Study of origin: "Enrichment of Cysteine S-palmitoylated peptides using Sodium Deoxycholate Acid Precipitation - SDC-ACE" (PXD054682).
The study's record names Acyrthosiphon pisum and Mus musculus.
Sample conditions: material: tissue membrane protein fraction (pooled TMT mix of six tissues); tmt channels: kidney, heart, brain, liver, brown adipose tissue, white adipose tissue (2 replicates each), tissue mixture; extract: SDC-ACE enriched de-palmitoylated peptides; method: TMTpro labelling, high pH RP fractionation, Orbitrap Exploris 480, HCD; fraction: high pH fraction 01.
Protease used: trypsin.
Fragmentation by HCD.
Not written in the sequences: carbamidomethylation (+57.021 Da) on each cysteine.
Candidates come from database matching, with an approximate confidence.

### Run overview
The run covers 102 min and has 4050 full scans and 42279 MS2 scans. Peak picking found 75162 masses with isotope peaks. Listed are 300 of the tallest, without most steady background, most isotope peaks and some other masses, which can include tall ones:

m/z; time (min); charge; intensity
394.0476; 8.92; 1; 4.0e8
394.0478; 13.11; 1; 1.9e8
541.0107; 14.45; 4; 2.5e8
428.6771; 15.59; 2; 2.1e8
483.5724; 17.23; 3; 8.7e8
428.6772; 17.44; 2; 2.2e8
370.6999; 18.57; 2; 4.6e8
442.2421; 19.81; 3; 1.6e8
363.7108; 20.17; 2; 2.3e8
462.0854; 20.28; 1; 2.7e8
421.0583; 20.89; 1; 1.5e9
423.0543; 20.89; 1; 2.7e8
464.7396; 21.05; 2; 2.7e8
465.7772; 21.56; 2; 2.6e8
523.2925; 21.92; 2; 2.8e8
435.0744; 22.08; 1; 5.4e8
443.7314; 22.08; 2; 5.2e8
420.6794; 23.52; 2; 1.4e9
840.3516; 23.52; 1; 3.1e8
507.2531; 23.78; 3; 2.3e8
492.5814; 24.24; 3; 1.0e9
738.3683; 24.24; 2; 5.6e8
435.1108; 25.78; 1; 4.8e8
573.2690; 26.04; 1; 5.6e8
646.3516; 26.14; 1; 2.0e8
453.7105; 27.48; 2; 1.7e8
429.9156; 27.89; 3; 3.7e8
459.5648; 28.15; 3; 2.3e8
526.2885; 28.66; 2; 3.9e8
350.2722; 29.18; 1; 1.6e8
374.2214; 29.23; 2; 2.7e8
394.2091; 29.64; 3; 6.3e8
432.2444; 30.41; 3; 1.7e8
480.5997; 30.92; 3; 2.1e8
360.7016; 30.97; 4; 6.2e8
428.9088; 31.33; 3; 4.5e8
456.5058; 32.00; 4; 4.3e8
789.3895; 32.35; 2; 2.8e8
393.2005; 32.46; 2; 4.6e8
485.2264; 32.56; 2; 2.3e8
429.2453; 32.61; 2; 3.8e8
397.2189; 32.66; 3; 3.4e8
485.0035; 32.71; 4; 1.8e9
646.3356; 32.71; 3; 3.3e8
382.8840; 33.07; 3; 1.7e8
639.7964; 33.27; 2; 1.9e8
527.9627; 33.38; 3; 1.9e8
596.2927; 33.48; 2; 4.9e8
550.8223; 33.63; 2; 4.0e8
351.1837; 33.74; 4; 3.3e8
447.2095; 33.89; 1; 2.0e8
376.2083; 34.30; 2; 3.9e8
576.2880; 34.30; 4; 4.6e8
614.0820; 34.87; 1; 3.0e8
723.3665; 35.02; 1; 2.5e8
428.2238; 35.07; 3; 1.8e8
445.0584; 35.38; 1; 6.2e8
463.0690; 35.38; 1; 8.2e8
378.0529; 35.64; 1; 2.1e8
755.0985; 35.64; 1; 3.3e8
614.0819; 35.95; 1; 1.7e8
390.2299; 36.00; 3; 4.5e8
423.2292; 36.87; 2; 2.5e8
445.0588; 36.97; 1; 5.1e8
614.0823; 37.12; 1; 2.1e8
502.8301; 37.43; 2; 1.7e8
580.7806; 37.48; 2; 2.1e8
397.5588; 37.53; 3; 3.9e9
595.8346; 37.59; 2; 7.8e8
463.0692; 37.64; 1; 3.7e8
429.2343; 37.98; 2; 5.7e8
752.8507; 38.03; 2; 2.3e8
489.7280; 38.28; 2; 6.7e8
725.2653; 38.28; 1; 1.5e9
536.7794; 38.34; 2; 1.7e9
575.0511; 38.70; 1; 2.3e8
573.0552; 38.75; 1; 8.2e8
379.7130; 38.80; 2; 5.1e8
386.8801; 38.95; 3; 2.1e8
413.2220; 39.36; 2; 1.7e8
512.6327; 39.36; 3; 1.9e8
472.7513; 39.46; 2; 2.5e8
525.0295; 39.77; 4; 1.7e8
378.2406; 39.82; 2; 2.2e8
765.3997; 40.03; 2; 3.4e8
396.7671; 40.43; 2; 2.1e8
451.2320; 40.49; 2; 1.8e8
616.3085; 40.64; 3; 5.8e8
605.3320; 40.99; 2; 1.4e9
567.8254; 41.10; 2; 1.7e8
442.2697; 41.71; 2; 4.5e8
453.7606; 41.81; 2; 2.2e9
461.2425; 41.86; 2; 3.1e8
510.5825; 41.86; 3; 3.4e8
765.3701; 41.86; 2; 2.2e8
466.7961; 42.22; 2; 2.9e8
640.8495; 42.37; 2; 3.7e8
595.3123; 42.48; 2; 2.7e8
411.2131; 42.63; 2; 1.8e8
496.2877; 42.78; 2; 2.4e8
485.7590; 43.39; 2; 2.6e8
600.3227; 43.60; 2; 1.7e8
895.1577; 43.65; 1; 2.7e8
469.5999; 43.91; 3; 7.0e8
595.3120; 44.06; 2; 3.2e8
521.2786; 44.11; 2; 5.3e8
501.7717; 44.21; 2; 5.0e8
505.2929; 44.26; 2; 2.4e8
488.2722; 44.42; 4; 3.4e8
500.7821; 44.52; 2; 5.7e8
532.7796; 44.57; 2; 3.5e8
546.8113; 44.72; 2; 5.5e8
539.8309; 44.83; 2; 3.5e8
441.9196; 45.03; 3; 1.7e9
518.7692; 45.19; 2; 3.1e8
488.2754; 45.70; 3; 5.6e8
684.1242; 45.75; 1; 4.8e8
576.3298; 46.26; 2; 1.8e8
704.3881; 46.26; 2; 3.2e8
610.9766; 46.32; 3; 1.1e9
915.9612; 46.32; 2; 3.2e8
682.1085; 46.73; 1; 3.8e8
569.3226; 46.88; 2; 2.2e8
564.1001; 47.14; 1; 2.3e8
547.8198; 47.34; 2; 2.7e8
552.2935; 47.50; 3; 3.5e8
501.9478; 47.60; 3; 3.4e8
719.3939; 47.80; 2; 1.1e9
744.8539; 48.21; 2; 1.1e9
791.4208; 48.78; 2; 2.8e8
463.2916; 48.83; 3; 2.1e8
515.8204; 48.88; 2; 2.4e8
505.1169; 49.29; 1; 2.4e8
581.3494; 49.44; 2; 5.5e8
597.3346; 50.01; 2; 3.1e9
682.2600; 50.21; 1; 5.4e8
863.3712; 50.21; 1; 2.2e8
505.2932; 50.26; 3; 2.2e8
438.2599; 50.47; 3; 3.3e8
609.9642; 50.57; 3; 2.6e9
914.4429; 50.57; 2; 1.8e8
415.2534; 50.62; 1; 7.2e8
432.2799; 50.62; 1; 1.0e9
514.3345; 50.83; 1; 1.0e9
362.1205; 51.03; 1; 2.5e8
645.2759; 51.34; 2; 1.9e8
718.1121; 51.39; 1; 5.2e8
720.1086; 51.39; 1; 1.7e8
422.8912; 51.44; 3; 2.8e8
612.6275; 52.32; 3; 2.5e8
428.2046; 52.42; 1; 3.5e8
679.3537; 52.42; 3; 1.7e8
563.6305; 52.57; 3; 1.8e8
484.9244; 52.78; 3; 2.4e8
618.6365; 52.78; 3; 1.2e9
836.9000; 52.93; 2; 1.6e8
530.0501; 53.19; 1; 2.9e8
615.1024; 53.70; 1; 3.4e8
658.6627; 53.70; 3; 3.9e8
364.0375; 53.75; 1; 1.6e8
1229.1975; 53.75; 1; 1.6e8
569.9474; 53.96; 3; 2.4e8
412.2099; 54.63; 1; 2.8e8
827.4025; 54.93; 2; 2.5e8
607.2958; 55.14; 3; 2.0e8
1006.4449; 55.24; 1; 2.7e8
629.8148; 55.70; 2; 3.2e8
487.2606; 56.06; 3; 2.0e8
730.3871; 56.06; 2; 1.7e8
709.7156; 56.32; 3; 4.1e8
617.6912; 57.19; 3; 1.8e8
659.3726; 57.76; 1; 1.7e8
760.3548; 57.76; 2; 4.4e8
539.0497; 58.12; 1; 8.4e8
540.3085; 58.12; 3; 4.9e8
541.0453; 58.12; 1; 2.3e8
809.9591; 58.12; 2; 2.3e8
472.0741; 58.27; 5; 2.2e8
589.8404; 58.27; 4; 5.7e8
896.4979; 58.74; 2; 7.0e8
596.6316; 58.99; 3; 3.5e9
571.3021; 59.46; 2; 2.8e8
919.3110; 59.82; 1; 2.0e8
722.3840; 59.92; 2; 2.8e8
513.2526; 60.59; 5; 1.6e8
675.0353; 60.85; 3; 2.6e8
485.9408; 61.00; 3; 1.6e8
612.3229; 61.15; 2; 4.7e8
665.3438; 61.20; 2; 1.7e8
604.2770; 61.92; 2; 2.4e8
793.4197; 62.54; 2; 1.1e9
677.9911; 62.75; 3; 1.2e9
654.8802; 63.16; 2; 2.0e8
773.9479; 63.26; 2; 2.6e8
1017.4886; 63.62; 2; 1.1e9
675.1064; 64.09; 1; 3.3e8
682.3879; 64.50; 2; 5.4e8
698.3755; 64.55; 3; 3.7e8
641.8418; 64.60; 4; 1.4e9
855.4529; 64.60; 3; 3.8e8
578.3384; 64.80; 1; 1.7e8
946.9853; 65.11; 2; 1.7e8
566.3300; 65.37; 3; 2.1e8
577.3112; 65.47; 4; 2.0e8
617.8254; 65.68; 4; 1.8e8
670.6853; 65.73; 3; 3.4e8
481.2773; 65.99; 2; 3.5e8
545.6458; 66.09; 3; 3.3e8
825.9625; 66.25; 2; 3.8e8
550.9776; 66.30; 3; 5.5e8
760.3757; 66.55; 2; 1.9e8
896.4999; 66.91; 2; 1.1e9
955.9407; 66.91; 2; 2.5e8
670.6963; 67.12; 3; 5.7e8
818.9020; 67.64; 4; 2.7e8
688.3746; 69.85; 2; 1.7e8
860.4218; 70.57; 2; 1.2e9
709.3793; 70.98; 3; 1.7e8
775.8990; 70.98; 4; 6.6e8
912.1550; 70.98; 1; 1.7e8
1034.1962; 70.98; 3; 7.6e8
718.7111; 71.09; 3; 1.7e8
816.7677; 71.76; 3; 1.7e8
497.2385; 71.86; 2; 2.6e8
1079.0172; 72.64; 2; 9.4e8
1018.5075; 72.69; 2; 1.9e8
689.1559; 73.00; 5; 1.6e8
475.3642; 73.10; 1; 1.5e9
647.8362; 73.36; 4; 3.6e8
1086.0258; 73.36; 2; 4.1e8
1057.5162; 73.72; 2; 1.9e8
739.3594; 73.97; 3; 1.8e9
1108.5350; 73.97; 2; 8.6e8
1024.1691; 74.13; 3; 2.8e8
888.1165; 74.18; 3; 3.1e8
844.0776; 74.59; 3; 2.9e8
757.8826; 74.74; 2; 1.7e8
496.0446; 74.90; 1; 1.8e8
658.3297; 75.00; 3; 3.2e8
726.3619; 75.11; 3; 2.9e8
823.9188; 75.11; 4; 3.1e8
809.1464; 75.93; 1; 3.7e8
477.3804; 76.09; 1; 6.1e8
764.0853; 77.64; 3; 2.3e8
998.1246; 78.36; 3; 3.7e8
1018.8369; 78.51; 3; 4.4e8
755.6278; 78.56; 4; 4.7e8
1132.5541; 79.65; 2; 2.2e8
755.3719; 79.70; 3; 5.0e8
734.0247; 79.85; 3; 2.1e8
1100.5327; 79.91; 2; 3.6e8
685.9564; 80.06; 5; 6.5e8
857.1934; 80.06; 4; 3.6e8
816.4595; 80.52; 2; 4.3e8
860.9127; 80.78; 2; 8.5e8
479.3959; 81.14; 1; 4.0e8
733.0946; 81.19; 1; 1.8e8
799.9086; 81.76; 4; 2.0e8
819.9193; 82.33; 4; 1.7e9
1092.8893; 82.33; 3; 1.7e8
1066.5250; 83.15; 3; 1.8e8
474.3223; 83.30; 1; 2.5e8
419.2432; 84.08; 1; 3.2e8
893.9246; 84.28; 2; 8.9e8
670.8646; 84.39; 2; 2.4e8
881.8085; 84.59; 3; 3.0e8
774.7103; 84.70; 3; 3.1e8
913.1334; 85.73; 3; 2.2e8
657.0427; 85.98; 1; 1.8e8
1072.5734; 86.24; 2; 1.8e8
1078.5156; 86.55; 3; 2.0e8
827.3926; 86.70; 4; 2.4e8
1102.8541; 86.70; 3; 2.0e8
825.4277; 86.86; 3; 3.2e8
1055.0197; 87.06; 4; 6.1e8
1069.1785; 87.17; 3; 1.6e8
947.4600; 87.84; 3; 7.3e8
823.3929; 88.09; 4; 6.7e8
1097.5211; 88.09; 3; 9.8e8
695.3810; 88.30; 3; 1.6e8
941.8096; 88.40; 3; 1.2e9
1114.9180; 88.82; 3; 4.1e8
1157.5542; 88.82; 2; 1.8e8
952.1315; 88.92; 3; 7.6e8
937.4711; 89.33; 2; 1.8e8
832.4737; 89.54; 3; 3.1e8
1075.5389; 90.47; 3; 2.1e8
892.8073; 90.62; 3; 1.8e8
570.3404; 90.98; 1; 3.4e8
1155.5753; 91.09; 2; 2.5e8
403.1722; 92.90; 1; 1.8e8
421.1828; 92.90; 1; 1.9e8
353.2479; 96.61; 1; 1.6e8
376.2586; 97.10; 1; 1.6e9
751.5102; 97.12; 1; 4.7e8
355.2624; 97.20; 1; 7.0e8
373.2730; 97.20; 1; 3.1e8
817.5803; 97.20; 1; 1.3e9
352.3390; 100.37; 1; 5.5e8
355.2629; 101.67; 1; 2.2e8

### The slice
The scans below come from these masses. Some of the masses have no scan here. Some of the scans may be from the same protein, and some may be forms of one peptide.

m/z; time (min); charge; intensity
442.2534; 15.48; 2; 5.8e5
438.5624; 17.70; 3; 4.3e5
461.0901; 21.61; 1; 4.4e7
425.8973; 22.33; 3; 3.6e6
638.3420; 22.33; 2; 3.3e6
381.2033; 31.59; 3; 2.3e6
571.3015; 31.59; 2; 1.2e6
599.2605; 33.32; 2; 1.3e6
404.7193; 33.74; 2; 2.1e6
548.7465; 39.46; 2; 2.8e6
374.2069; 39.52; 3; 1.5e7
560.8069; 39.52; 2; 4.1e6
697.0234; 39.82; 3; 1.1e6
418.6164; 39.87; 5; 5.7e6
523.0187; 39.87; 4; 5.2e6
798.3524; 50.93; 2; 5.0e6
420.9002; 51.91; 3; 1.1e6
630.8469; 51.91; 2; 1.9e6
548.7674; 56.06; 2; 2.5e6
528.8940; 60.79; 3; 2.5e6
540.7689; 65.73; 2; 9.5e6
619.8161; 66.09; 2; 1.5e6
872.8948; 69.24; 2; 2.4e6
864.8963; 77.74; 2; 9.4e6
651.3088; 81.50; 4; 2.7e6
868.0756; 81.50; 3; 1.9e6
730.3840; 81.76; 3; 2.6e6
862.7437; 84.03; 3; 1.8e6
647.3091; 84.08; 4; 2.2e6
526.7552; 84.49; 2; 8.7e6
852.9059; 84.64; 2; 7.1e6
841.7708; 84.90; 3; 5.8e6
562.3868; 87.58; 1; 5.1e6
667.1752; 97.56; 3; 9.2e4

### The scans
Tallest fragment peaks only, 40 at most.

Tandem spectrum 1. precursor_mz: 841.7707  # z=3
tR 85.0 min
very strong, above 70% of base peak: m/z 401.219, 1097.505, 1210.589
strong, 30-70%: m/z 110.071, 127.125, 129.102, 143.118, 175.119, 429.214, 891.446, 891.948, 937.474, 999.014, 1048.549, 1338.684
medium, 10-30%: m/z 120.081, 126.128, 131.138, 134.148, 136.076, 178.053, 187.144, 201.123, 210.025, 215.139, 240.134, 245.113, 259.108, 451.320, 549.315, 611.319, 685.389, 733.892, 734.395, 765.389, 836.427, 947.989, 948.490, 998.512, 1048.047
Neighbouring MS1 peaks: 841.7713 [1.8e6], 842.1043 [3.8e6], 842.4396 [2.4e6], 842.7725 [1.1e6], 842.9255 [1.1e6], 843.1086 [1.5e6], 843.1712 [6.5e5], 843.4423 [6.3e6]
Interpreted peaks:
ion	m/z
y1 +R	175.12
y4 +NFL	549.32
y6 +SE	765.39
y7 +A	836.43
y8 +T	937.47
y9 +C	1097.51
y10 +I	1210.59
y11 +K	1338.68
y12^2+ +K	733.89
y15^2+ +GEE	891.45
y16^2+ +I	947.99
y17^2+ +T	998.51
y18^2+ +V	1048.05
b2 +(pyro)-QF	259.11
b4 +GI	429.21
b6-18	611.32
a4	401.22
internal TI-28	187.14
internal VT	201.12
internal TI	215.14
imm(F)	120.08
y12^2+ isotope	734.40
y15^2+ isotope	891.95
y16^2+ isotope	948.49
y17^2+ isotope	999.01
y18^2+ isotope	1048.55
Peptide call: (pyro)-QFGIVTIGEEKKICTASENFLR (prob. 99%)
Source protein: Neuronal membrane glycoprotein M6-a (Gpm6a, P35802)

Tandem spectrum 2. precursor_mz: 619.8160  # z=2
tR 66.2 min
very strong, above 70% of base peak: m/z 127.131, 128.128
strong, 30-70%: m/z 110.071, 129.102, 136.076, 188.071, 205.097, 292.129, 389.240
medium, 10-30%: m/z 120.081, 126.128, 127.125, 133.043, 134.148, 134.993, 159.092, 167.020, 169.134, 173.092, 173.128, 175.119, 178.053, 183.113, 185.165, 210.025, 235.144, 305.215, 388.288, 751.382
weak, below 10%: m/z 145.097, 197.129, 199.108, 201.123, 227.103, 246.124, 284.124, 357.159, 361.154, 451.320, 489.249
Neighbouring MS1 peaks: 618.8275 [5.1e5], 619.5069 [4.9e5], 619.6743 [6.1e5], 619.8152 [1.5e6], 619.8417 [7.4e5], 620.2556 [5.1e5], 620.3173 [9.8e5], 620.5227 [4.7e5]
Interpreted peaks:
ion	m/z
y1 +W	205.10
y2 +S	292.13
b6	751.38
a2	235.14
imm(C(cam))	133.04
imm(Y)	136.08
imm(W)	159.09
Peptide call: VYKSLCPVSW (prob. 75%)
Source protein: Cytochrome c oxidase subunit 6B1 (Cox6b1, P56391), if the peptide is right

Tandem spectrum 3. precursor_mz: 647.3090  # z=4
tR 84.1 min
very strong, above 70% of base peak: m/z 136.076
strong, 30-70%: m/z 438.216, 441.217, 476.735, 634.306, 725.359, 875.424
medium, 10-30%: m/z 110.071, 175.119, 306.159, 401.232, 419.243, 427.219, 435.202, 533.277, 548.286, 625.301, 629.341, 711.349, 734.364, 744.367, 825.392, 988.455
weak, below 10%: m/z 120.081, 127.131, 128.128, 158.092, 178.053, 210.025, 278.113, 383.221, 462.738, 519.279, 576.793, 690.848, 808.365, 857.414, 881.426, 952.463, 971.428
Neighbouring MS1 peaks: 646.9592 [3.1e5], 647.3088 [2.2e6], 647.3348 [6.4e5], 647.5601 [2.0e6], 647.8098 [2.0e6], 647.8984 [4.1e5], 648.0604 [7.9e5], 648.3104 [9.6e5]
Interpreted peaks:
ion	m/z
y1 +R	175.12
y2 +M	306.16
y3 +E	435.20
y4 +I	548.29
y5 +Y	711.35
y6 +N	825.39
y7 +Y	988.46
b5	629.34
b6 +D	744.37
b7 +H	881.43
b7^2+	441.22
b8 +A	952.46
b8^2+	476.74
b9^2+ +I	533.28
b10^2+ +S	576.79
b11^2+ +D	634.31
b12^2+ +L	690.85
b13^2+ +S	734.36
y1-17	158.09
y6-17	808.37
y7-17	971.43
b11-18^2+	625.30
b13-18^2+	725.36
internal YN	278.11
imm(H)	110.07
imm(F)	120.08
imm(Y)	136.08
Peptide call: FRIPDDHAISDLSMYNYIEMR (prob. 99%)
Source protein: Kynurenine 3-monooxygenase (Kmo, Q91WN4)

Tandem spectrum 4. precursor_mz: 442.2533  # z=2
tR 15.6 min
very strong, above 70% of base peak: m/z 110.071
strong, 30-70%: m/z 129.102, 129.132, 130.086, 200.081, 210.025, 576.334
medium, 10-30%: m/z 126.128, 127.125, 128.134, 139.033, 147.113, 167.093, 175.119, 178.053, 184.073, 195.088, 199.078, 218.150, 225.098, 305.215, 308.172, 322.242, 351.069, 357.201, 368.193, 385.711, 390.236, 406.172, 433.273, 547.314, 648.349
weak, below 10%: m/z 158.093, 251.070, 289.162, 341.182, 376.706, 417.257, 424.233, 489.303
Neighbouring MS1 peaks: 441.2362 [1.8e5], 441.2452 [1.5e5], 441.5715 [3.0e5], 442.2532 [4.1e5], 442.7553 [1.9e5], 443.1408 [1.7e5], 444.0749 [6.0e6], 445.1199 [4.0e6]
Interpreted peaks:
ion	m/z
y1 +K	147.11
y2 +A	218.15
y4 +TA	390.24
y5 +V	489.30
y6 +S	576.33
y7^2+ +H	357.20
y8^2+ +G	385.71
b3 +LGH	308.17
y1-18	129.10
y1-17	130.09
y8-18^2+	376.71
b6-18^2+	289.16
b7-18	648.35
imm(H)	110.07
Peptide call: LGHSVTAAK (prob. 99%)
Source protein: Sideroflexin-3 (Sfxn3, Q91V61)

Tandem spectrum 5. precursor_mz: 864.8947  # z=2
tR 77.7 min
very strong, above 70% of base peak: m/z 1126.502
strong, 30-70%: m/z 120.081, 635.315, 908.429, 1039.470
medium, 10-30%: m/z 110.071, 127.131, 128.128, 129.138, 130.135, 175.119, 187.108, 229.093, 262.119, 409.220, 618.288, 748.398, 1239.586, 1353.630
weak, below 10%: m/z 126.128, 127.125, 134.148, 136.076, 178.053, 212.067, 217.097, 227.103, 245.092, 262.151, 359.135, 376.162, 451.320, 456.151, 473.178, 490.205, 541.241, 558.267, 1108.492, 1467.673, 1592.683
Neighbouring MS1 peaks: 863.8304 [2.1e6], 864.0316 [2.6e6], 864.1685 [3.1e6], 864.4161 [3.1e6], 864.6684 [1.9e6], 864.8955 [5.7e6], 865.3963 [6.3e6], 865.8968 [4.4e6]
Interpreted peaks:
ion	m/z
y1 +R	175.12
y2 +S	262.15
y3 +F	409.22
y5 +PE	635.32
y6 +L	748.40
y7 +C	908.43
y8 +M	1039.47
y9 +S	1126.50
y10 +L	1239.59
y11 +N	1353.63
y12 +N	1467.67
b2 +FN	262.12
b3 +N	376.16
b4 +N	490.21
y5-17	618.29
y9-18	1108.49
b2-17	245.09
b3-17	359.14
b4-17	473.18
internal PE	227.10
internal NN	229.09
imm(F)	120.08
Peptide call: FNNNLSMCLPEFSR (prob. 99%)
Source protein: Kynurenine 3-monooxygenase (Kmo, Q91WN4)

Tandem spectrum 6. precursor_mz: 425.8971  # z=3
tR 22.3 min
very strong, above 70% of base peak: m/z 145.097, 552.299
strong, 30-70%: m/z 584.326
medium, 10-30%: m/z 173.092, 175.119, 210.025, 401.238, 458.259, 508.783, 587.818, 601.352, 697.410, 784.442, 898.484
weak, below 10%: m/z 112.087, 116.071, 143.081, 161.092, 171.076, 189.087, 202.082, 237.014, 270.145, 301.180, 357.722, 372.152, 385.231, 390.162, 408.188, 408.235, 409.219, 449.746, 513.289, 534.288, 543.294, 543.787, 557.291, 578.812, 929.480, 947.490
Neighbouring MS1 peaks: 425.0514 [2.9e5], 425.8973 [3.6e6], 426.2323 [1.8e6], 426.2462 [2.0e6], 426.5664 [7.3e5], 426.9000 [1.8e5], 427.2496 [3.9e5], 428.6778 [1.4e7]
Interpreted peaks:
ion	m/z
y1 +R	175.12
y5	601.35
y5^2+	301.18
y6^2+ +I	357.72
y7^2+ +S	401.24
y8^2+ +N	458.26
y9^2+ +T	508.78
y10^2+ +S	552.30
y11^2+ +A	587.82
b2 +TA	173.09
y3-17	385.23
y4-17	513.29
y5-17	584.33
y6-17	697.41
y7-17	784.44
y8-17	898.48
y8-17^2+	449.75
y10-18^2+	543.29
y10-17^2+	543.79
y11-18^2+	578.81
a2	145.10
internal ST-28	161.09
internal ST-18	171.08
internal ST	189.09
internal NS	202.08
internal STNS	390.16
imm(R-17)	112.09
Peptide call: TASTNSIAQARR (prob. 99%)
Source protein: Guanine nucleotide-binding protein G(I)/G(S)/G(O) subunit gamma-12 (Gng12, Q9DAS9)

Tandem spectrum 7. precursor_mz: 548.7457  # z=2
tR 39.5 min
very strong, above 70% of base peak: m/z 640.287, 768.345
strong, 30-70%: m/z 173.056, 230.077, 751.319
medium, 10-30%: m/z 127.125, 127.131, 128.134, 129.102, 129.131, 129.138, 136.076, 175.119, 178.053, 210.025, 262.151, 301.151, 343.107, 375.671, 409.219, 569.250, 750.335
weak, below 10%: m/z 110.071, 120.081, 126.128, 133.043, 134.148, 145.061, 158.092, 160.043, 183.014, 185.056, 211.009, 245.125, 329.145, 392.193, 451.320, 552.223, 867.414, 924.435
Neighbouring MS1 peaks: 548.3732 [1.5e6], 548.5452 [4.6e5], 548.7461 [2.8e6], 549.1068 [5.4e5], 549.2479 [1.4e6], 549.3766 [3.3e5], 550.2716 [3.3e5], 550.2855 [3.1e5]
Interpreted peaks:
ion	m/z
y1 +R	175.12
y2 +S	262.15
y3 +F	409.22
y4 +C	569.25
y5 +A	640.29
y6 +Q	768.35
y7 +V	867.41
y8 +G	924.44
b2 +DG	173.06
b3 +G	230.08
b4 +V	329.15
y1-17	158.09
y2-17	245.13
y3-17	392.19
y4-17	552.22
y6-18	750.34
y6-17	751.32
y6-18^2+	375.67
a2	145.06
a4	301.15
imm(F)	120.08
imm(C(cam))	133.04
Peptide call: DGGVQACFSR (prob. 99%)
Source protein: Guanine nucleotide-binding protein G(i) subunit alpha-3 (Gnai3, Q9DC51)

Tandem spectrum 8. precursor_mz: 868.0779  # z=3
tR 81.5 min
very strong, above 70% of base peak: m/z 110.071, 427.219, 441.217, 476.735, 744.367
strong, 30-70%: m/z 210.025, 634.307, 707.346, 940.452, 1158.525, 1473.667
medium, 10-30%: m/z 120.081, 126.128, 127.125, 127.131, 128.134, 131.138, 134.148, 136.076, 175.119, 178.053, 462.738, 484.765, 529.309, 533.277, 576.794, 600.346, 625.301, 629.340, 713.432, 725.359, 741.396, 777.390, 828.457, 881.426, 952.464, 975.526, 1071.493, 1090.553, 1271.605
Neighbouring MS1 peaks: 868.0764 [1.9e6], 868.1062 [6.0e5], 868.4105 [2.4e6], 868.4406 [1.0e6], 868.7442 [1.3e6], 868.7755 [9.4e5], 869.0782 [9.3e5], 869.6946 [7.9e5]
Compared with scan 3, the neutral mass is about 16.00 Da heavier. Shared peaks include scan 3's b7, b7^2+, b8, b8^2+, b9^2+, b10^2+, b11^2+ and y1.
Interpreted peaks:
ion	m/z
y1 +R	175.12
b5	629.34
b6 +D	744.37
b7 +H	881.43
b7^2+	441.22
b8 +A	952.46
b8^2+	476.74
b9^2+ +I	533.28
b10^2+ +S	576.79
b11^2+ +D	634.31
y8-64	1071.49
y9-64	1158.53
y10-64	1271.61
y12-64	1473.67
b11-18^2+	625.30
b13-18^2+	725.36
imm(H)	110.07
imm(F)	120.08
imm(Y)	136.08
Peptide call: FRIPDDHAISDLSM(ox)YNYIEMR (prob. 75%); alternatively FRIPDDHAISDLSMYNYIEM(ox)R (prob. 15%)
Same sequence; the site is what is uncertain.
Source protein: Kynurenine 3-monooxygenase (Kmo, Q91WN4)

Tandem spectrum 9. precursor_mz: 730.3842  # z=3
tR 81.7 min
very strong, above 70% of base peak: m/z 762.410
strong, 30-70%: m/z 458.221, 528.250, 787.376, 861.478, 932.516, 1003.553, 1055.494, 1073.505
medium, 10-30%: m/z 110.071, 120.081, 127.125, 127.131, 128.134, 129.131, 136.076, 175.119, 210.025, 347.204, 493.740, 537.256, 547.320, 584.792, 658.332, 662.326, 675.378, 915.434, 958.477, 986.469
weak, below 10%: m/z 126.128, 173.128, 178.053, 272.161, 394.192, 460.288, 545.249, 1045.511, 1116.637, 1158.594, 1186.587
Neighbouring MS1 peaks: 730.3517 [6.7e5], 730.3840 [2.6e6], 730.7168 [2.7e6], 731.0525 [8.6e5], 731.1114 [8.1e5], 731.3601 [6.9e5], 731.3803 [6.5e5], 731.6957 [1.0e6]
Interpreted peaks:
ion	m/z
y1 +R	175.12
y3 +AT	347.20
y4 +L	460.29
y5 +S	547.32
y6 +Q	675.38
y7 +S	762.41
y8 +V	861.48
y9 +A	932.52
y10 +A	1003.55
y11 +L	1116.64
b4	545.25
b5 +I	658.33
b6 +E	787.38
b6^2+	394.19
b7 +Q	915.43
b7^2+	458.22
b8 +A	986.47
b8^2+	493.74
b9 +S	1073.51
b9^2+	537.26
b10 +L	1186.59
b9-18	1055.49
b9-18^2+	528.25
b10-18^2+	584.79
a8	958.48
a9	1045.51
a10	1158.59
internal ASL	272.16
Peptide call: CIRDIEQASLAAVSQSLATR (prob. 99%)
Source protein: Talin-2 (Tln2, Q71LX4)

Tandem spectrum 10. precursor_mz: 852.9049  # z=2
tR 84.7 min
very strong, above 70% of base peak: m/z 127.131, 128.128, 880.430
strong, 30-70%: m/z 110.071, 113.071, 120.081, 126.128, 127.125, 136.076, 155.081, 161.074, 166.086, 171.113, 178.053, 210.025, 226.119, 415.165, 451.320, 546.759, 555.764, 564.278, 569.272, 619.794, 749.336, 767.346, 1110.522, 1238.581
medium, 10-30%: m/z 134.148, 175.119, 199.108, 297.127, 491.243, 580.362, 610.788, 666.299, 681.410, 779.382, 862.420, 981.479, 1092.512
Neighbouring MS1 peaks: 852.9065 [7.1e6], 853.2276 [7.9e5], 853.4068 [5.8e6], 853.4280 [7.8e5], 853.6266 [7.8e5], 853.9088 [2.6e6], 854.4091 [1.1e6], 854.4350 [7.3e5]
Interpreted peaks:
ion	m/z
y1 +F	166.09
y2 +M	297.13
b2 +TP	199.11
b7	767.35
b8 +I	880.43
b9 +T	981.48
b9^2+	491.24
b10 +E	1110.52
b10^2+	555.76
b11 +Q	1238.58
b11^2+	619.79
b7-18	749.34
b8-18	862.42
b10-18	1092.51
b10-18^2+	546.76
b11-18^2+	610.79
a2	171.11
internal PG	155.08
internal PGTWSH	666.30
imm(H)	110.07
imm(F)	120.08
Peptide call: TPGTWSHITEQIGMF (prob. 99%)
Source protein: Aspartate aminotransferase, cytoplasmic (Got1, P05201)

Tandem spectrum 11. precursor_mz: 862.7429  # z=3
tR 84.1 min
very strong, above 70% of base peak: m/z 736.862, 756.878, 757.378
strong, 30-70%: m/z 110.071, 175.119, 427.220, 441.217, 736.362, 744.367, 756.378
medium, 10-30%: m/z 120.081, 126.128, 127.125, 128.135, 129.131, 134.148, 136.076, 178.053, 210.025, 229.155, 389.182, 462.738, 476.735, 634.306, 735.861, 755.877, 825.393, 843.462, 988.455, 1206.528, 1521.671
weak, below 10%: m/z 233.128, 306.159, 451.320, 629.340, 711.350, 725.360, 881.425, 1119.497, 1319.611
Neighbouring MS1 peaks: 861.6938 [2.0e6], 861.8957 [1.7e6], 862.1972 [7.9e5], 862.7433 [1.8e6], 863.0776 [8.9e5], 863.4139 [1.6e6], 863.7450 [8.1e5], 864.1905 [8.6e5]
Same neutral mass as scan 3, in a different charge state and at about the same time. Recurring here: scan 3's b7^2+, b8^2+, b11^2+, y1, y2, y5, y6 and y7.
Interpreted peaks:
ion	m/z
y1 +R	175.12
y2 +M	306.16
y5 +YIE	711.35
y6 +N	825.39
y7 +Y	988.46
y8 +M	1119.50
y9 +S	1206.53
y10 +L	1319.61
y12 +SD	1521.67
b5	629.34
b6 +D	744.37
b7 +H	881.43
b7^2+	441.22
b8^2+ +A	476.74
b11^2+ +ISD	634.31
b13-18^2+	725.36
imm(H)	110.07
imm(F)	120.08
imm(Y)	136.08
Peptide call: FRIPDDHAISDLSMYNYIEMR (prob. 99%)
Source protein: Kynurenine 3-monooxygenase (Kmo, Q91WN4)

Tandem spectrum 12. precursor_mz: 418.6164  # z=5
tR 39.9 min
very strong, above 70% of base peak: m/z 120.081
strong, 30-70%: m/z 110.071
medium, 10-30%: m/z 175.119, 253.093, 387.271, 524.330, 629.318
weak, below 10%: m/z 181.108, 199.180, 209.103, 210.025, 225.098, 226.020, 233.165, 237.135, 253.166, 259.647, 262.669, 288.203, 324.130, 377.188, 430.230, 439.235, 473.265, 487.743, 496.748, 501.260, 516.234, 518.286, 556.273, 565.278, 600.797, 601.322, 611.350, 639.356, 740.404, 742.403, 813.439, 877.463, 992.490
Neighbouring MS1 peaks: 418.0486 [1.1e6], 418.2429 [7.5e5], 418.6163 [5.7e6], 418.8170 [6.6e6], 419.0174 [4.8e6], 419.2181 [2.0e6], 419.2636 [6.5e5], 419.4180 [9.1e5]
Interpreted peaks:
ion	m/z
y1 +R	175.12
y2 +I	288.20
y3 +V	387.27
y4 +H	524.33
y4^2+	262.67
y5 +D	639.36
y6 +T	740.40
y7 +H	877.46
y7^2+	439.24
y8 +D	992.49
y8^2+	496.75
y9^2+ +H	565.28
y9^3+	377.19
y10^2+ +A	600.80
y7-18^2+	430.23
y8-18^2+	487.74
y9-18^2+	556.27
a2	233.17
internal AH-28	181.11
internal AH	209.10
internal HD-28	225.10
internal HV	237.14
internal HD	253.09
internal AHD	324.13
internal LRAC	501.26
internal RACQ	516.23
imm(H)	110.07
imm(F)	120.08
Peptide call: FLRACQIAHDHTDHVIR (prob. 99%)
Source protein: Cytochrome P450 4B1 (Cyp4b1, Q64462)

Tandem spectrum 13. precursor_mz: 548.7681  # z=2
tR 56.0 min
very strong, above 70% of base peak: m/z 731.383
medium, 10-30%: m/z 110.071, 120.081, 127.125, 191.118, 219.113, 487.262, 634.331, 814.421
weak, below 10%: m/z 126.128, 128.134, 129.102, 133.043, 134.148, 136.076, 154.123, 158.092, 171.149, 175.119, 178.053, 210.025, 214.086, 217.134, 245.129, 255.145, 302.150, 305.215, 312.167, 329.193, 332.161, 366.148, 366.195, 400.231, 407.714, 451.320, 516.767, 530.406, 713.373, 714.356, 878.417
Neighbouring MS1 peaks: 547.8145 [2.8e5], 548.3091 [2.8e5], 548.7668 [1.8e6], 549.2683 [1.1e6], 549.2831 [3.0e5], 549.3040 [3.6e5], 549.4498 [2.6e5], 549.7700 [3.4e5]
Interpreted peaks:
ion	m/z
y1 +R	175.12
y3 +GP	329.19
y4 +A	400.23
y5 +S	487.26
y6 +F	634.33
y7 +P	731.38
y7^2+	366.20
y8 +M(ox)	878.42
b2 +AF	219.11
b3 +M(ox)	366.15
y1-17	158.09
y2-17	255.15
y3-17	312.17
y7-18	713.37
y7-17	714.36
y8-64	814.42
b3-64	302.15
a2	191.12
p-64^2+	516.77
internal PF-28	217.13
internal PF	245.13
internal PFS	332.16
imm(F)	120.08
Peptide call: AFM(ox)PFSAGPR (prob. 99%)
Source protein: Cytochrome P450 4B1 (Cyp4b1, Q64462)

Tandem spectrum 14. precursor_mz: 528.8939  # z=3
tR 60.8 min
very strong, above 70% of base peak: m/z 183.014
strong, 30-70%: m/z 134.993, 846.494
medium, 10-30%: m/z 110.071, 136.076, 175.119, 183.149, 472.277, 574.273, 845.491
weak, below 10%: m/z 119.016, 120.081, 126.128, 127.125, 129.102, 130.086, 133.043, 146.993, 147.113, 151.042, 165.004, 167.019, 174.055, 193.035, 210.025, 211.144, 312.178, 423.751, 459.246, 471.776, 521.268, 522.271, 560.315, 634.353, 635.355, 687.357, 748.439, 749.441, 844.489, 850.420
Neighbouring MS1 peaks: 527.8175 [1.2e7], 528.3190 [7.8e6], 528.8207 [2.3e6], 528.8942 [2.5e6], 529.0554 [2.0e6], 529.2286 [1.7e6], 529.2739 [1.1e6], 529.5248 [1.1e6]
Interpreted peaks:
ion	m/z
y1 +R	175.12
y2 +H	312.18
y3 +F	459.25
y4 +D	574.27
y5 +L	687.36
y6 +Y	850.42
imm(H)	110.07
imm(F)	120.08
imm(C(cam))	133.04
imm(Y)	136.08
Peptide call: NCW(diox)QNYLDFHR (prob. 70%)
Source protein: Cytochrome c oxidase subunit 6B1 (Cox6b1, P56391), if the peptide is right

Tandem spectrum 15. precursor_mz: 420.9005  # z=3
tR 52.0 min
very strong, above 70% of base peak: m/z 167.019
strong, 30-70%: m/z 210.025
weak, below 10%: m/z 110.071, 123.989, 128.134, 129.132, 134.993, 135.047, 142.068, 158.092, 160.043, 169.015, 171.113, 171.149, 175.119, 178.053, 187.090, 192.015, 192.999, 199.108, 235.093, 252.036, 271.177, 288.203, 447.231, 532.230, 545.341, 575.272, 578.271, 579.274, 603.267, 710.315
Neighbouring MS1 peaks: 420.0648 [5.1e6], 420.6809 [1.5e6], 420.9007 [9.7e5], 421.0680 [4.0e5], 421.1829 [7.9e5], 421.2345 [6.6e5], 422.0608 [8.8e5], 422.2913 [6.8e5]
Interpreted peaks:
ion	m/z
y1 +R	175.12
y2 +L	288.20
y5 +GSI	545.34
b4	532.23
b5 +A	603.27
y1-17	158.09
y2-17	271.18
a5	575.27
Peptide call: CRTNALGSILR (prob. 90%)
Source protein: Asparaginyl-tRNA synthetase (Nars2, Q8BGV0)

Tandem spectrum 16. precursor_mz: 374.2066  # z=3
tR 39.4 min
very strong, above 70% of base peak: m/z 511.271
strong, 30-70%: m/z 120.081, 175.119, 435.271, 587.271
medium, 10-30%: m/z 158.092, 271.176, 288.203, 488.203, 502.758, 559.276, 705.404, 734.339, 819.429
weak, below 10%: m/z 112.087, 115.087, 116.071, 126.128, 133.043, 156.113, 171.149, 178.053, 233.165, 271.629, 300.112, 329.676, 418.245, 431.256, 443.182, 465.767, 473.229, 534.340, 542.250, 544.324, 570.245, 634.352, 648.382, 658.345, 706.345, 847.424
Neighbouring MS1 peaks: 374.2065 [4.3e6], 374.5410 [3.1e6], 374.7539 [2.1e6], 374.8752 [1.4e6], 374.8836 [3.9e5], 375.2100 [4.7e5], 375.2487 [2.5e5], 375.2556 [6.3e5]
Interpreted peaks:
ion	m/z
y1 +R	175.12
y2 +L	288.20
y3 +F	435.27
y4 +V	534.34
y5 +N	648.38
y6 +G	705.40
y7^2+ +R	431.26
y8^2+ +C	511.27
b4	473.23
b5 +N	587.27
y1-17	158.09
y2-17	271.18
y3-17	418.25
y8-17^2+	502.76
b5-17	570.25
a5	559.28
internal CRGN	488.20
imm(R-17)	112.09
imm(F)	120.08
imm(C(cam))	133.04
Peptide call: VCRGNVFLR (prob. 99%)
Source protein: V-type proton ATPase 116 kDa subunit a 1 (Atp6v0a1, Q9Z1G4)

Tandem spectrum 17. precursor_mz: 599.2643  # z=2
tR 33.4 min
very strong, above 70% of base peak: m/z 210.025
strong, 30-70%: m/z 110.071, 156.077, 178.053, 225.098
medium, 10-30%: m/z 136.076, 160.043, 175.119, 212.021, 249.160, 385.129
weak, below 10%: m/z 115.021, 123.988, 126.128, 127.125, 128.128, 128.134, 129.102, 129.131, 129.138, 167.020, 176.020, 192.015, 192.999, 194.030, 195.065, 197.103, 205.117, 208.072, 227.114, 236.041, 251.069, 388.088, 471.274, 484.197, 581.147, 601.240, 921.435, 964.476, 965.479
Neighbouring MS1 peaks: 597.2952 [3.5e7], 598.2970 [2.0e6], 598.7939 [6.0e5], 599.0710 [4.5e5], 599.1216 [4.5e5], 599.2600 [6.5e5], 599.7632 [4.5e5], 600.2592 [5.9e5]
Interpreted peaks:
ion	m/z
y1 +H	156.08
y2 +A	227.11
y6	601.24
b2 +SH	225.10
b3 +C	385.13
b4 +V	484.20
a2	197.10
imm(H)	110.07
Peptide call: SHCVLMGDAAH (prob. 90%)
Source protein: Kynurenine 3-monooxygenase (Kmo, Q91WN4)

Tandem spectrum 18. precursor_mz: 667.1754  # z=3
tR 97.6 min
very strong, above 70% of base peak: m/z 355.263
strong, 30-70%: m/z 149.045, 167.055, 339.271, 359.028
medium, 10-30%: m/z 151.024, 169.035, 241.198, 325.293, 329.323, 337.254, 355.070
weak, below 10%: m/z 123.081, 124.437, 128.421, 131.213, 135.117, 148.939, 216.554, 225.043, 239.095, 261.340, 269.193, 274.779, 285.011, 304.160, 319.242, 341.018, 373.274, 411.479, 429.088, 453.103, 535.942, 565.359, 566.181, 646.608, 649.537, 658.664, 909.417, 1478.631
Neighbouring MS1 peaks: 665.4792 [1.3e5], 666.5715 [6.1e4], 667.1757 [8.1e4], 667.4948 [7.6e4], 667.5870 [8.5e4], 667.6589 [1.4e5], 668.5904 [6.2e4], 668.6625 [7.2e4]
Interpreted peaks: no ion series assigned
Peptide call: none found

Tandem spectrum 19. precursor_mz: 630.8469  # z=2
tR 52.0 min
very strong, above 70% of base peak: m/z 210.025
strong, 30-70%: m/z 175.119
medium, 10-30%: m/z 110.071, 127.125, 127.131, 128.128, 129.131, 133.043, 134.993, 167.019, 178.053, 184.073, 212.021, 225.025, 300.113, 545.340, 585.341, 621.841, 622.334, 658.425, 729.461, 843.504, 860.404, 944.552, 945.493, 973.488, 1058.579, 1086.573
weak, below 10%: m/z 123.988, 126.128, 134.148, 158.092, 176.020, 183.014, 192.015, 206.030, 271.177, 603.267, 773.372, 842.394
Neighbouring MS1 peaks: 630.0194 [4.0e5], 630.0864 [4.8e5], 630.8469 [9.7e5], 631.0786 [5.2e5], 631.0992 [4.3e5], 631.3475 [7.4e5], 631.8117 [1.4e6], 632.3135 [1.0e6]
Same neutral mass as scan 15, at another charge and at about the same time. The peaks in common include that scan's b5, y1 and y5.
Interpreted peaks:
ion	m/z
y1 +R	175.12
y5	545.34
y6 +L	658.43
y7 +A	729.46
y8 +N	843.50
y9 +T	944.55
b5	603.27
b7 +LG	773.37
b8 +S	860.40
b9 +I	973.49
b10 +L	1086.57
y1-17	158.09
y2-17	271.18
b2-17	300.11
b8-18	842.39
a1	133.04
a9	945.49
a10	1058.58
p-18^2+	621.84
p-17^2+	622.33
Peptide call: CRTNALGSILR (prob. 99%)
Source protein: Asparaginyl-tRNA synthetase (Nars2, Q8BGV0)

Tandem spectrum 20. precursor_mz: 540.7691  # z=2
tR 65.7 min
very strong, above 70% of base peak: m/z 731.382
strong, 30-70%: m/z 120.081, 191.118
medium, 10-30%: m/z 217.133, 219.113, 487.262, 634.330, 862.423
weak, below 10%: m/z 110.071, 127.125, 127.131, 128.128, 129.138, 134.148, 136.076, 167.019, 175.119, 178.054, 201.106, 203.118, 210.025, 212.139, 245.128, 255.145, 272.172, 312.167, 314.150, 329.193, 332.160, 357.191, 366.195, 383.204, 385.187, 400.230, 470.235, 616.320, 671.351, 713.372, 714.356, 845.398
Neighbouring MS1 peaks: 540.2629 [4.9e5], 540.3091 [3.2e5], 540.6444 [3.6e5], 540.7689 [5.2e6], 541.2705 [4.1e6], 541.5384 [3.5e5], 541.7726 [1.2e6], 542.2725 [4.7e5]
Compared with scan 13, the neutral mass is about 16.00 Da lighter. Shared peaks include that scan's b2, y1, y3, y4, y5, y6, y7 and y7^2+. Shifted by that mass: scan 13's y8 to 862.42.
Interpreted peaks:
ion	m/z
y1 +R	175.12
y2 +P	272.17
y3 +G	329.19
y4 +A	400.23
y5 +S	487.26
y6 +F	634.33
y7 +P	731.38
y7^2+	366.20
y8 +M	862.42
b2 +AF	219.11
y2-17	255.15
y3-17	312.17
y4-17	383.20
y5-17	470.24
y6-18	616.32
y7-18	713.37
y7-17	714.36
y7-18^2+	357.19
y8-17	845.40
a2	191.12
internal PF-28	217.13
internal PF	245.13
internal PFS-18	314.15
internal PFS	332.16
imm(F)	120.08
Peptide call: AFMPFSAGPR (prob. 99%)
Source protein: Cytochrome P450 4B1 (Cyp4b1, Q64462)

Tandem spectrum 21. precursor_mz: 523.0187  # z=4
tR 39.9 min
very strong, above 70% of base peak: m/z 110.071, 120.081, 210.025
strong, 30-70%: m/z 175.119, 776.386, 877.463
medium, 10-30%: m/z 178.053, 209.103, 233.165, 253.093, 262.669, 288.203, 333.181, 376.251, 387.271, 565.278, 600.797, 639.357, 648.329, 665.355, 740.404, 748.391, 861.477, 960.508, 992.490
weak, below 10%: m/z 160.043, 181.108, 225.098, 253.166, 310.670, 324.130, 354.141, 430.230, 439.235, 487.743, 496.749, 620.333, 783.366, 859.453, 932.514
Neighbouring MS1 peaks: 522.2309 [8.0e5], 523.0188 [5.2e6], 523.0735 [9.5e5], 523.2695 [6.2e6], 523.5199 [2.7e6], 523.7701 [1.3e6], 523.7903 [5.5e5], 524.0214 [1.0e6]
Same neutral mass as scan 12, at another charge and at about the same time. The peaks in common include scan 12's y5, y6, y7, y7^2+, y8, y8^2+, y9^2+ and y10^2+.
Interpreted peaks:
ion	m/z
y1 +R	175.12
y2 +I	288.20
y3 +V	387.27
y4^2+ +H	262.67
y5 +D	639.36
y6 +T	740.40
y7 +H	877.46
y7^2+	439.24
y8 +D	992.49
y8^2+	496.75
y9^2+ +H	565.28
y10^2+ +A	600.80
b5	648.33
b6 +Q	776.39
b8 +IA	960.51
b13^2+	783.37
y7-18	859.45
y7-18^2+	430.23
y8-18^2+	487.74
a2	233.17
a5	620.33
a6	748.39
a8	932.51
internal AH-28	181.11
internal AH	209.10
internal HD-28	225.10
internal HD	253.09
internal AHD	324.13
internal DHT	354.14
imm(H)	110.07
imm(F)	120.08
Peptide call: FLRACQIAHDHTDHVIR (prob. 99%)
Source protein: Cytochrome P450 4B1 (Cyp4b1, Q64462)

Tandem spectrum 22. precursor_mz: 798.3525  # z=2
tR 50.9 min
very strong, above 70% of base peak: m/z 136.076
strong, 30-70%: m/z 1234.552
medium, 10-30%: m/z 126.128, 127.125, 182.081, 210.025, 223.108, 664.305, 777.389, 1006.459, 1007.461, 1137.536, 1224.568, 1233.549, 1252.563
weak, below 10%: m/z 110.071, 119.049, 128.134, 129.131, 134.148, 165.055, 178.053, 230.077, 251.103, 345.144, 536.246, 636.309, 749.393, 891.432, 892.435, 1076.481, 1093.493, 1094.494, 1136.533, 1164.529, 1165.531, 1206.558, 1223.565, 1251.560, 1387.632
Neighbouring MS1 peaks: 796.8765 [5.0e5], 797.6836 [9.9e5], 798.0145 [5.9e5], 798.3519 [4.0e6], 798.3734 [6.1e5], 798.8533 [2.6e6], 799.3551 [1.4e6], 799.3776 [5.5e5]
Interpreted peaks:
ion	m/z
y1 +Y	182.08
y2 +Y	345.14
b4	536.25
b5 +Q	664.31
b6 +L	777.39
b7 +N	891.43
b8 +D	1006.46
b9 +S	1093.49
b10 +A	1164.53
b11 +S	1251.56
b11-18	1233.55
a5	636.31
a6	749.39
a10	1136.53
a11	1223.57
internal SY-28	223.11
internal ND	230.08
internal SY	251.10
imm(Y)	136.08
Peptide call: SREYQLNDSASYY (prob. 99%)
Source protein: Guanine nucleotide-binding protein G(i) subunit alpha-3 (Gnai3, Q9DC51)

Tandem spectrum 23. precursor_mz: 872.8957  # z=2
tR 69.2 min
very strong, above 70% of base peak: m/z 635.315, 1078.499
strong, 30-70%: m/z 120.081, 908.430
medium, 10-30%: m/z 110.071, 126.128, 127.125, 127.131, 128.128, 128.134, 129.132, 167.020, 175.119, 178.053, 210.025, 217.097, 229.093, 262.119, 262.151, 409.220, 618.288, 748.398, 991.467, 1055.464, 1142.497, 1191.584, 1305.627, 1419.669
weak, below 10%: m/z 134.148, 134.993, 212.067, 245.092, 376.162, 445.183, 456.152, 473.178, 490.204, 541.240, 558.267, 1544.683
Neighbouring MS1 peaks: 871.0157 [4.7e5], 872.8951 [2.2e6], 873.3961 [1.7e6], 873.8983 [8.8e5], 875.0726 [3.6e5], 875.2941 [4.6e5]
Relative to scan 5, this peptide measures about 16.00 Da heavier. Recurring here: scan 5's b3, b4, y1, y2, y3, y5, y6 and y7. Shifted by that mass: that scan's y8 to 1055.46, y9 to 1142.50.
Interpreted peaks:
ion	m/z
y1 +R	175.12
y2 +S	262.15
y3 +F	409.22
y5 +PE	635.32
y6 +L	748.40
y7 +C	908.43
y8 +M(ox)	1055.46
y9 +S	1142.50
b2 +FN	262.12
b3 +N	376.16
b4 +N	490.20
y5-17	618.29
y8-64	991.47
y9-64	1078.50
y10-64	1191.58
y11-64	1305.63
y12-64	1419.67
b2-17	245.09
b4-17	473.18
internal NN	229.09
imm(F)	120.08
Peptide call: FNNNLSM(ox)CLPEFSR (prob. 99%)
Source protein: Kynurenine 3-monooxygenase (Kmo, Q91WN4)

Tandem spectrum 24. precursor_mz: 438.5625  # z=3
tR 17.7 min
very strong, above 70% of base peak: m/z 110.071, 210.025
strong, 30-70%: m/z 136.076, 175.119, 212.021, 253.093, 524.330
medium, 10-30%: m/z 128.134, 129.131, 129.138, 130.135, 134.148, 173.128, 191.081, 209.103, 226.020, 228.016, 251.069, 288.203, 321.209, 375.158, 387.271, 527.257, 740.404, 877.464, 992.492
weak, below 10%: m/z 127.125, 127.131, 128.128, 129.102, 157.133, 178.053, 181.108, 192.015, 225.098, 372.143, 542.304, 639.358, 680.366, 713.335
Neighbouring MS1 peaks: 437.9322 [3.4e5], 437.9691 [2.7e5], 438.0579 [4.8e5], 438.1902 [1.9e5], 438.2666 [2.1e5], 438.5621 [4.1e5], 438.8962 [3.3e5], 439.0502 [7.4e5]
Against scan 12, this peptide measures about 775.38 Da lighter. The peaks in common include scan 12's y1, y2, y3, y4, y5, y6, y7 and y8.
Interpreted peaks:
ion	m/z
y1 +R	175.12
y2 +I	288.20
y3 +V	387.27
y4 +H	524.33
y5 +D	639.36
y6 +T	740.40
y7 +H	877.46
y8 +D	992.49
a2	157.13
imm(H)	110.07
Peptide call: IAHDHTDHVIR (prob. 99%)
Source protein: Cytochrome P450 4B1 (Cyp4b1, Q64462)

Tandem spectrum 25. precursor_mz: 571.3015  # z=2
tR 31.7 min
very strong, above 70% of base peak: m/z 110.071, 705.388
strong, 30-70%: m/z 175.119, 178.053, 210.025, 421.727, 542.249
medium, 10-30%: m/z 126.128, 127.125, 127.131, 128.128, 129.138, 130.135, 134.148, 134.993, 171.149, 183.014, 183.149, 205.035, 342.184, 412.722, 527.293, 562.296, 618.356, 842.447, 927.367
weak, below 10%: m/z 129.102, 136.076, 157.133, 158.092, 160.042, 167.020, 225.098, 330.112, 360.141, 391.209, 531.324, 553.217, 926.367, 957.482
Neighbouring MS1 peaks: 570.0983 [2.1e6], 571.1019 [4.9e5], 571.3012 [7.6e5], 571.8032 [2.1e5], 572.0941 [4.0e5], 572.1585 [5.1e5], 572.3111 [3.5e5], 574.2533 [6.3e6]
Interpreted peaks:
ion	m/z
y1 +R	175.12
y5	531.32
y6 +S	618.36
y7 +S	705.39
y8 +H	842.45
y8^2+	421.73
y1-17	158.09
y8-18^2+	412.72
p-18^2+	562.30
internal HS	225.10
imm(H)	110.07
Peptide call: EGIHSSSIGVR (prob. 99%)
Source protein: HEAT repeat-containing protein 3 (Heatr3, Q8BQM4)

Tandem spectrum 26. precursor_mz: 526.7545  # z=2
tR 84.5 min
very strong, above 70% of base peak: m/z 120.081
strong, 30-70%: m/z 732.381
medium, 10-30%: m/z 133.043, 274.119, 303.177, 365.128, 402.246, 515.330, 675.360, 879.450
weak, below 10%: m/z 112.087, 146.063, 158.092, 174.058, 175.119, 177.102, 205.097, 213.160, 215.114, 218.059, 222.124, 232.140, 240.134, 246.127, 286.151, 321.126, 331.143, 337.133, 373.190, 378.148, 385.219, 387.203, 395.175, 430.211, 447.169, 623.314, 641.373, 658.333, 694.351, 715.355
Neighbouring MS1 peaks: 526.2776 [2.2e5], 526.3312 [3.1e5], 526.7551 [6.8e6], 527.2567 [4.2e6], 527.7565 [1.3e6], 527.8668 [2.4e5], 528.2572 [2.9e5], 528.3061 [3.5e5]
Interpreted peaks:
ion	m/z
y1 +R	175.12
y2 +G	232.14
y3 +A	303.18
y4 +V	402.25
y5 +L	515.33
y6 +C	675.36
y7 +G	732.38
y8 +F	879.45
b1 +(ac)-M	174.06
b2 +F	321.13
b3 +G	378.15
y1-17	158.09
y2-17	215.11
y3-17	286.15
y4-17	385.22
y6-17	658.33
y7-17	715.36
a1	146.06
internal FG-28	177.10
internal FG	205.10
internal LV	213.16
internal GC	218.06
internal GCL	331.14
internal FGC	365.13
internal CLV	373.19
internal GCLV	430.21
imm(R-17)	112.09
imm(F)	120.08
imm(C(cam))	133.04
Peptide call: (ac)-MFGCLVAGR (prob. 99%)
Source protein: Protein Hikeshi (Hikeshi, Q9DD02)

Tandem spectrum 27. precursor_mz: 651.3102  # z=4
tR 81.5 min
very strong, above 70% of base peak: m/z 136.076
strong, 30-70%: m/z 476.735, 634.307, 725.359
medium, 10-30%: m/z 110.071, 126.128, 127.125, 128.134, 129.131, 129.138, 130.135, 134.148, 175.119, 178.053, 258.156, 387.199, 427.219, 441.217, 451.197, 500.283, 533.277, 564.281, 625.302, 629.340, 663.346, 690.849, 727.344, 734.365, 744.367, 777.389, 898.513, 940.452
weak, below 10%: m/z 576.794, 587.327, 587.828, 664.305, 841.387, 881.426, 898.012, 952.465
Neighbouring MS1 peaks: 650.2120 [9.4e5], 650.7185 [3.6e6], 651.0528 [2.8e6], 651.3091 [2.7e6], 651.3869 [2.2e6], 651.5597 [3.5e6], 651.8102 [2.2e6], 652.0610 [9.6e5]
Relative to scan 3, the neutral mass is about 16.00 Da heavier. The peaks in common include that scan's b8, b8^2+, b9^2+, b10^2+, b11^2+, b12^2+, b13^2+ and y1. Moved by the same mass: scan 3's y3 to 451.20, y4 to 564.28, y5 to 727.34, y6 to 841.39.
Interpreted peaks:
ion	m/z
y1 +R	175.12
y3 +EM(ox)	451.20
y4 +I	564.28
y5 +Y	727.34
y6 +N	841.39
b5	629.34
b6 +D	744.37
b7 +H	881.43
b7^2+	441.22
b8 +A	952.47
b8^2+	476.74
b9^2+ +I	533.28
b10^2+ +S	576.79
b11^2+ +D	634.31
b12^2+ +L	690.85
b13^2+ +S	734.37
y2-64	258.16
y3-64	387.20
y4-64	500.28
y5-64	663.35
y6-64	777.39
y7-64	940.45
b11-18^2+	625.30
b13-18^2+	725.36
imm(H)	110.07
imm(Y)	136.08
Peptide call: FRIPDDHAISDLSMYNYIEM(ox)R (prob. 99%)
Source protein: Kynurenine 3-monooxygenase (Kmo, Q91WN4)

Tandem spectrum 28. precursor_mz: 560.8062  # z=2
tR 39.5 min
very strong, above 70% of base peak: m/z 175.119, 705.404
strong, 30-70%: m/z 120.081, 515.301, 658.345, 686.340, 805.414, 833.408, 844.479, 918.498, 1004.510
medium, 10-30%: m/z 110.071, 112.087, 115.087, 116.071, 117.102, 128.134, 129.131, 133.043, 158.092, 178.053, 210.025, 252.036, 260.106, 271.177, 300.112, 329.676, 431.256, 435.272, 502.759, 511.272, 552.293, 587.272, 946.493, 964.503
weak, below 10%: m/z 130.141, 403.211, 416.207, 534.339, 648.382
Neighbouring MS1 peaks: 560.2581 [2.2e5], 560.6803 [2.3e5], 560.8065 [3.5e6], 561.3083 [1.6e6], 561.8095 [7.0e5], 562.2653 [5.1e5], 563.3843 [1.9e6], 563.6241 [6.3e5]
The same neutral mass as scan 16, at another charge and at about the same time. Shared peaks include that scan's b5, y1, y3, y4, y5, y6, y7^2+ and y8^2+.
Interpreted peaks:
ion	m/z
y1 +R	175.12
y3 +FL	435.27
y4 +V	534.34
y5 +N	648.38
y6 +G	705.40
y7^2+ +R	431.26
y8^2+ +C	511.27
b2 +VC	260.11
b3 +R	416.21
b5 +GN	587.27
b6 +V	686.34
b7 +F	833.41
b8 +L	946.49
y1-17	158.09
y2-17	271.18
y7-17	844.48
y8-17	1004.51
y8-17^2+	502.76
a6	658.35
a7	805.41
a8	918.50
p-17^2+	552.29
imm(R-17)	112.09
imm(F)	120.08
imm(C(cam))	133.04
Peptide call: VCRGNVFLR (prob. 99%)
Source protein: V-type proton ATPase 116 kDa subunit a 1 (Atp6v0a1, Q9Z1G4)

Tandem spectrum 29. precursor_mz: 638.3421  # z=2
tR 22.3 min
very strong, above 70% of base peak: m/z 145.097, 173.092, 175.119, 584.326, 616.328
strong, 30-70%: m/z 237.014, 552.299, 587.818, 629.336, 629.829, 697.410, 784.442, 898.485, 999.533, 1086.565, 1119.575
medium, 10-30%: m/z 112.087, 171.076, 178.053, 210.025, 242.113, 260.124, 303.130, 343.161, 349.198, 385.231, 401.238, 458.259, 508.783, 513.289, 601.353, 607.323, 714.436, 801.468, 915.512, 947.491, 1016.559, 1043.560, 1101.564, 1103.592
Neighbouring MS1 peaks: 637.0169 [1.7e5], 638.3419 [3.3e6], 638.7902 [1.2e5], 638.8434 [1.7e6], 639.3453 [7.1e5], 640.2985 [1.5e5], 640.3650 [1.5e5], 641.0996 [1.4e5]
Same neutral mass as scan 6, at another charge and at about the same time. Recurring here: scan 6's b2, y1, y5, y7^2+, y8^2+, y9^2+, y10^2+ and y11^2+.
Interpreted peaks:
ion	m/z
y1 +R	175.12
y5	601.35
y6 +I	714.44
y7 +S	801.47
y7^2+	401.24
y8 +N	915.51
y8^2+	458.26
y9 +T	1016.56
y9^2+	508.78
y10 +S	1103.59
y10^2+	552.30
y11^2+ +A	587.82
b2 +TA	173.09
b3 +S	260.12
b11	1101.56
y3-17	385.23
y4-17	513.29
y5-17	584.33
y6-17	697.41
y7-17	784.44
y8-17	898.49
y9-17	999.53
y10-17	1086.57
b3-18	242.11
b4-18	343.16
a2	145.10
p-18^2+	629.34
p-17^2+	629.83
internal STN	303.13
imm(R-17)	112.09
Peptide call: TASTNSIAQARR (prob. 99%)
Source protein: Guanine nucleotide-binding protein G(I)/G(S)/G(O) subunit gamma-12 (Gng12, Q9DAS9)

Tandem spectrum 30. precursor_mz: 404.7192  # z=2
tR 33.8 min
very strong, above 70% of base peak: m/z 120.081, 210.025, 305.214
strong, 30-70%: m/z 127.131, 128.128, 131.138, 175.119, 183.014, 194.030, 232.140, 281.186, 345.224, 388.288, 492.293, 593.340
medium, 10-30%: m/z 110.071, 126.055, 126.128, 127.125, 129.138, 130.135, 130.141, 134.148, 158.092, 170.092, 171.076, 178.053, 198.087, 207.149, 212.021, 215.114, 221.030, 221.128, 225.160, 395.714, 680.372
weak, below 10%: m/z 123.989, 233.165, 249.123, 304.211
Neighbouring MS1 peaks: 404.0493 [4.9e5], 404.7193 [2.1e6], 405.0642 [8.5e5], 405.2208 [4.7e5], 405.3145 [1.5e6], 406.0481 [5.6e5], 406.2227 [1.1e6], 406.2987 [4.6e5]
Interpreted peaks:
ion	m/z
y1 +R	175.12
y2 +G	232.14
y3 +I	345.22
y4 +F	492.29
y5 +T	593.34
y6 +S	680.37
y1-17	158.09
y2-17	215.11
b2-18	198.09
p-18^2+	395.71
imm(F)	120.08
Peptide call: QSTFIGR (prob. 50%); alternatively QSTFLGR (prob. 50%)
The sequence fits with Ile and with Leu.
Source protein: Sideroflexin-3 (Sfxn3, Q91V61) (or a close relative)

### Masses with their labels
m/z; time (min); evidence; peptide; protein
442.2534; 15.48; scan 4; LGHSVTAAK; Sfxn3
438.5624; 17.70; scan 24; IAHDHTDHVIR; Cyp4b1
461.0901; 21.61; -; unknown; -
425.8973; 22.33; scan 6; TASTNSIAQARR; Gng12
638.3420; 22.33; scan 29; TASTNSIAQARR; Gng12
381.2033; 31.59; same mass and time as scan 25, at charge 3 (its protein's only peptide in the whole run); EGIHSSSIGVR; Heatr3 (rests on one peptide)
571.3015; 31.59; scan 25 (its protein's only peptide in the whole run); EGIHSSSIGVR; Heatr3 (rests on one peptide)
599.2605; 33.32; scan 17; SHCVLMGDAAH; Kmo
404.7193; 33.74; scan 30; QSTFIGR (I or L uncertain); Sfxn3 (or a close relative)
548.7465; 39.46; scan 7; DGGVQACFSR; Gnai3
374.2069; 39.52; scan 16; VCRGNVFLR; Atp6v0a1
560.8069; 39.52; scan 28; VCRGNVFLR; Atp6v0a1
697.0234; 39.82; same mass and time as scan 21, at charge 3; FLRACQIAHDHTDHVIR; Cyp4b1
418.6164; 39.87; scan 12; FLRACQIAHDHTDHVIR; Cyp4b1
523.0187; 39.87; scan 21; FLRACQIAHDHTDHVIR; Cyp4b1
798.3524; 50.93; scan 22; SREYQLNDSASYY; Gnai3
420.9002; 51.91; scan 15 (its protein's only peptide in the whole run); CRTNALGSILR; Nars2 (rests on one peptide)
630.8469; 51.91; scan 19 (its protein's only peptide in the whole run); CRTNALGSILR; Nars2 (rests on one peptide)
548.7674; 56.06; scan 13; AFM(ox)PFSAGPR; Cyp4b1
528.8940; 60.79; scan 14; NCW(diox)QNYLDFHR (uncertain); Cox6b1, if the peptide is right
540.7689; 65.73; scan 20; AFMPFSAGPR; Cyp4b1
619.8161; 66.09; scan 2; VYKSLCPVSW (uncertain); Cox6b1, if the peptide is right
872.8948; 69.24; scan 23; FNNNLSM(ox)CLPEFSR; Kmo
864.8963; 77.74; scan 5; FNNNLSMCLPEFSR; Kmo
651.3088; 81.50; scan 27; FRIPDDHAISDLSMYNYIEM(ox)R; Kmo
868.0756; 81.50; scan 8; FRIPDDHAISDLSM(ox)YNYIEMR (site uncertain); Kmo
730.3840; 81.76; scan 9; CIRDIEQASLAAVSQSLATR; Tln2
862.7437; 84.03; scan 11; FRIPDDHAISDLSMYNYIEMR; Kmo
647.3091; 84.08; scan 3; FRIPDDHAISDLSMYNYIEMR; Kmo
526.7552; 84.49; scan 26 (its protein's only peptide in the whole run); (ac)-MFGCLVAGR; Hikeshi (rests on one peptide)
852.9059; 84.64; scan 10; TPGTWSHITEQIGMF; Got1
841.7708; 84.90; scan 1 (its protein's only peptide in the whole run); (pyro)-QFGIVTIGEEKKICTASENFLR; Gpm6a (rests on one peptide)
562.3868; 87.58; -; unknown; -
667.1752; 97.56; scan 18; unknown; -

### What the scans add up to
- Scans 3, 5, 8, 11, 17, 23 and 27: 3 peptides of Kynurenine 3-monooxygenase (Kmo, Q91WN4). These scans cover residues 297-307 and 334-368 of its 479 residues.
- Scans 4 and 30: 2 peptides of Sideroflexin-3 (Sfxn3, Q91V61). These scans cover residues 17-23 and 214-222 of its 321 residues. 1 of the peptides could also come from a close relative.
- Scans 7 and 22: 2 peptides of Guanine nucleotide-binding protein G(i) subunit alpha-3 (Gnai3, Q9DC51). These scans cover residues 133-155 of its 354 residues.
- Scans 12, 13, 20, 21 and 24: 3 peptides of Cytochrome P450 4B1 (Cyp4b1, Q64462). These scans cover residues 246-262 and 442-451 of its 511 residues.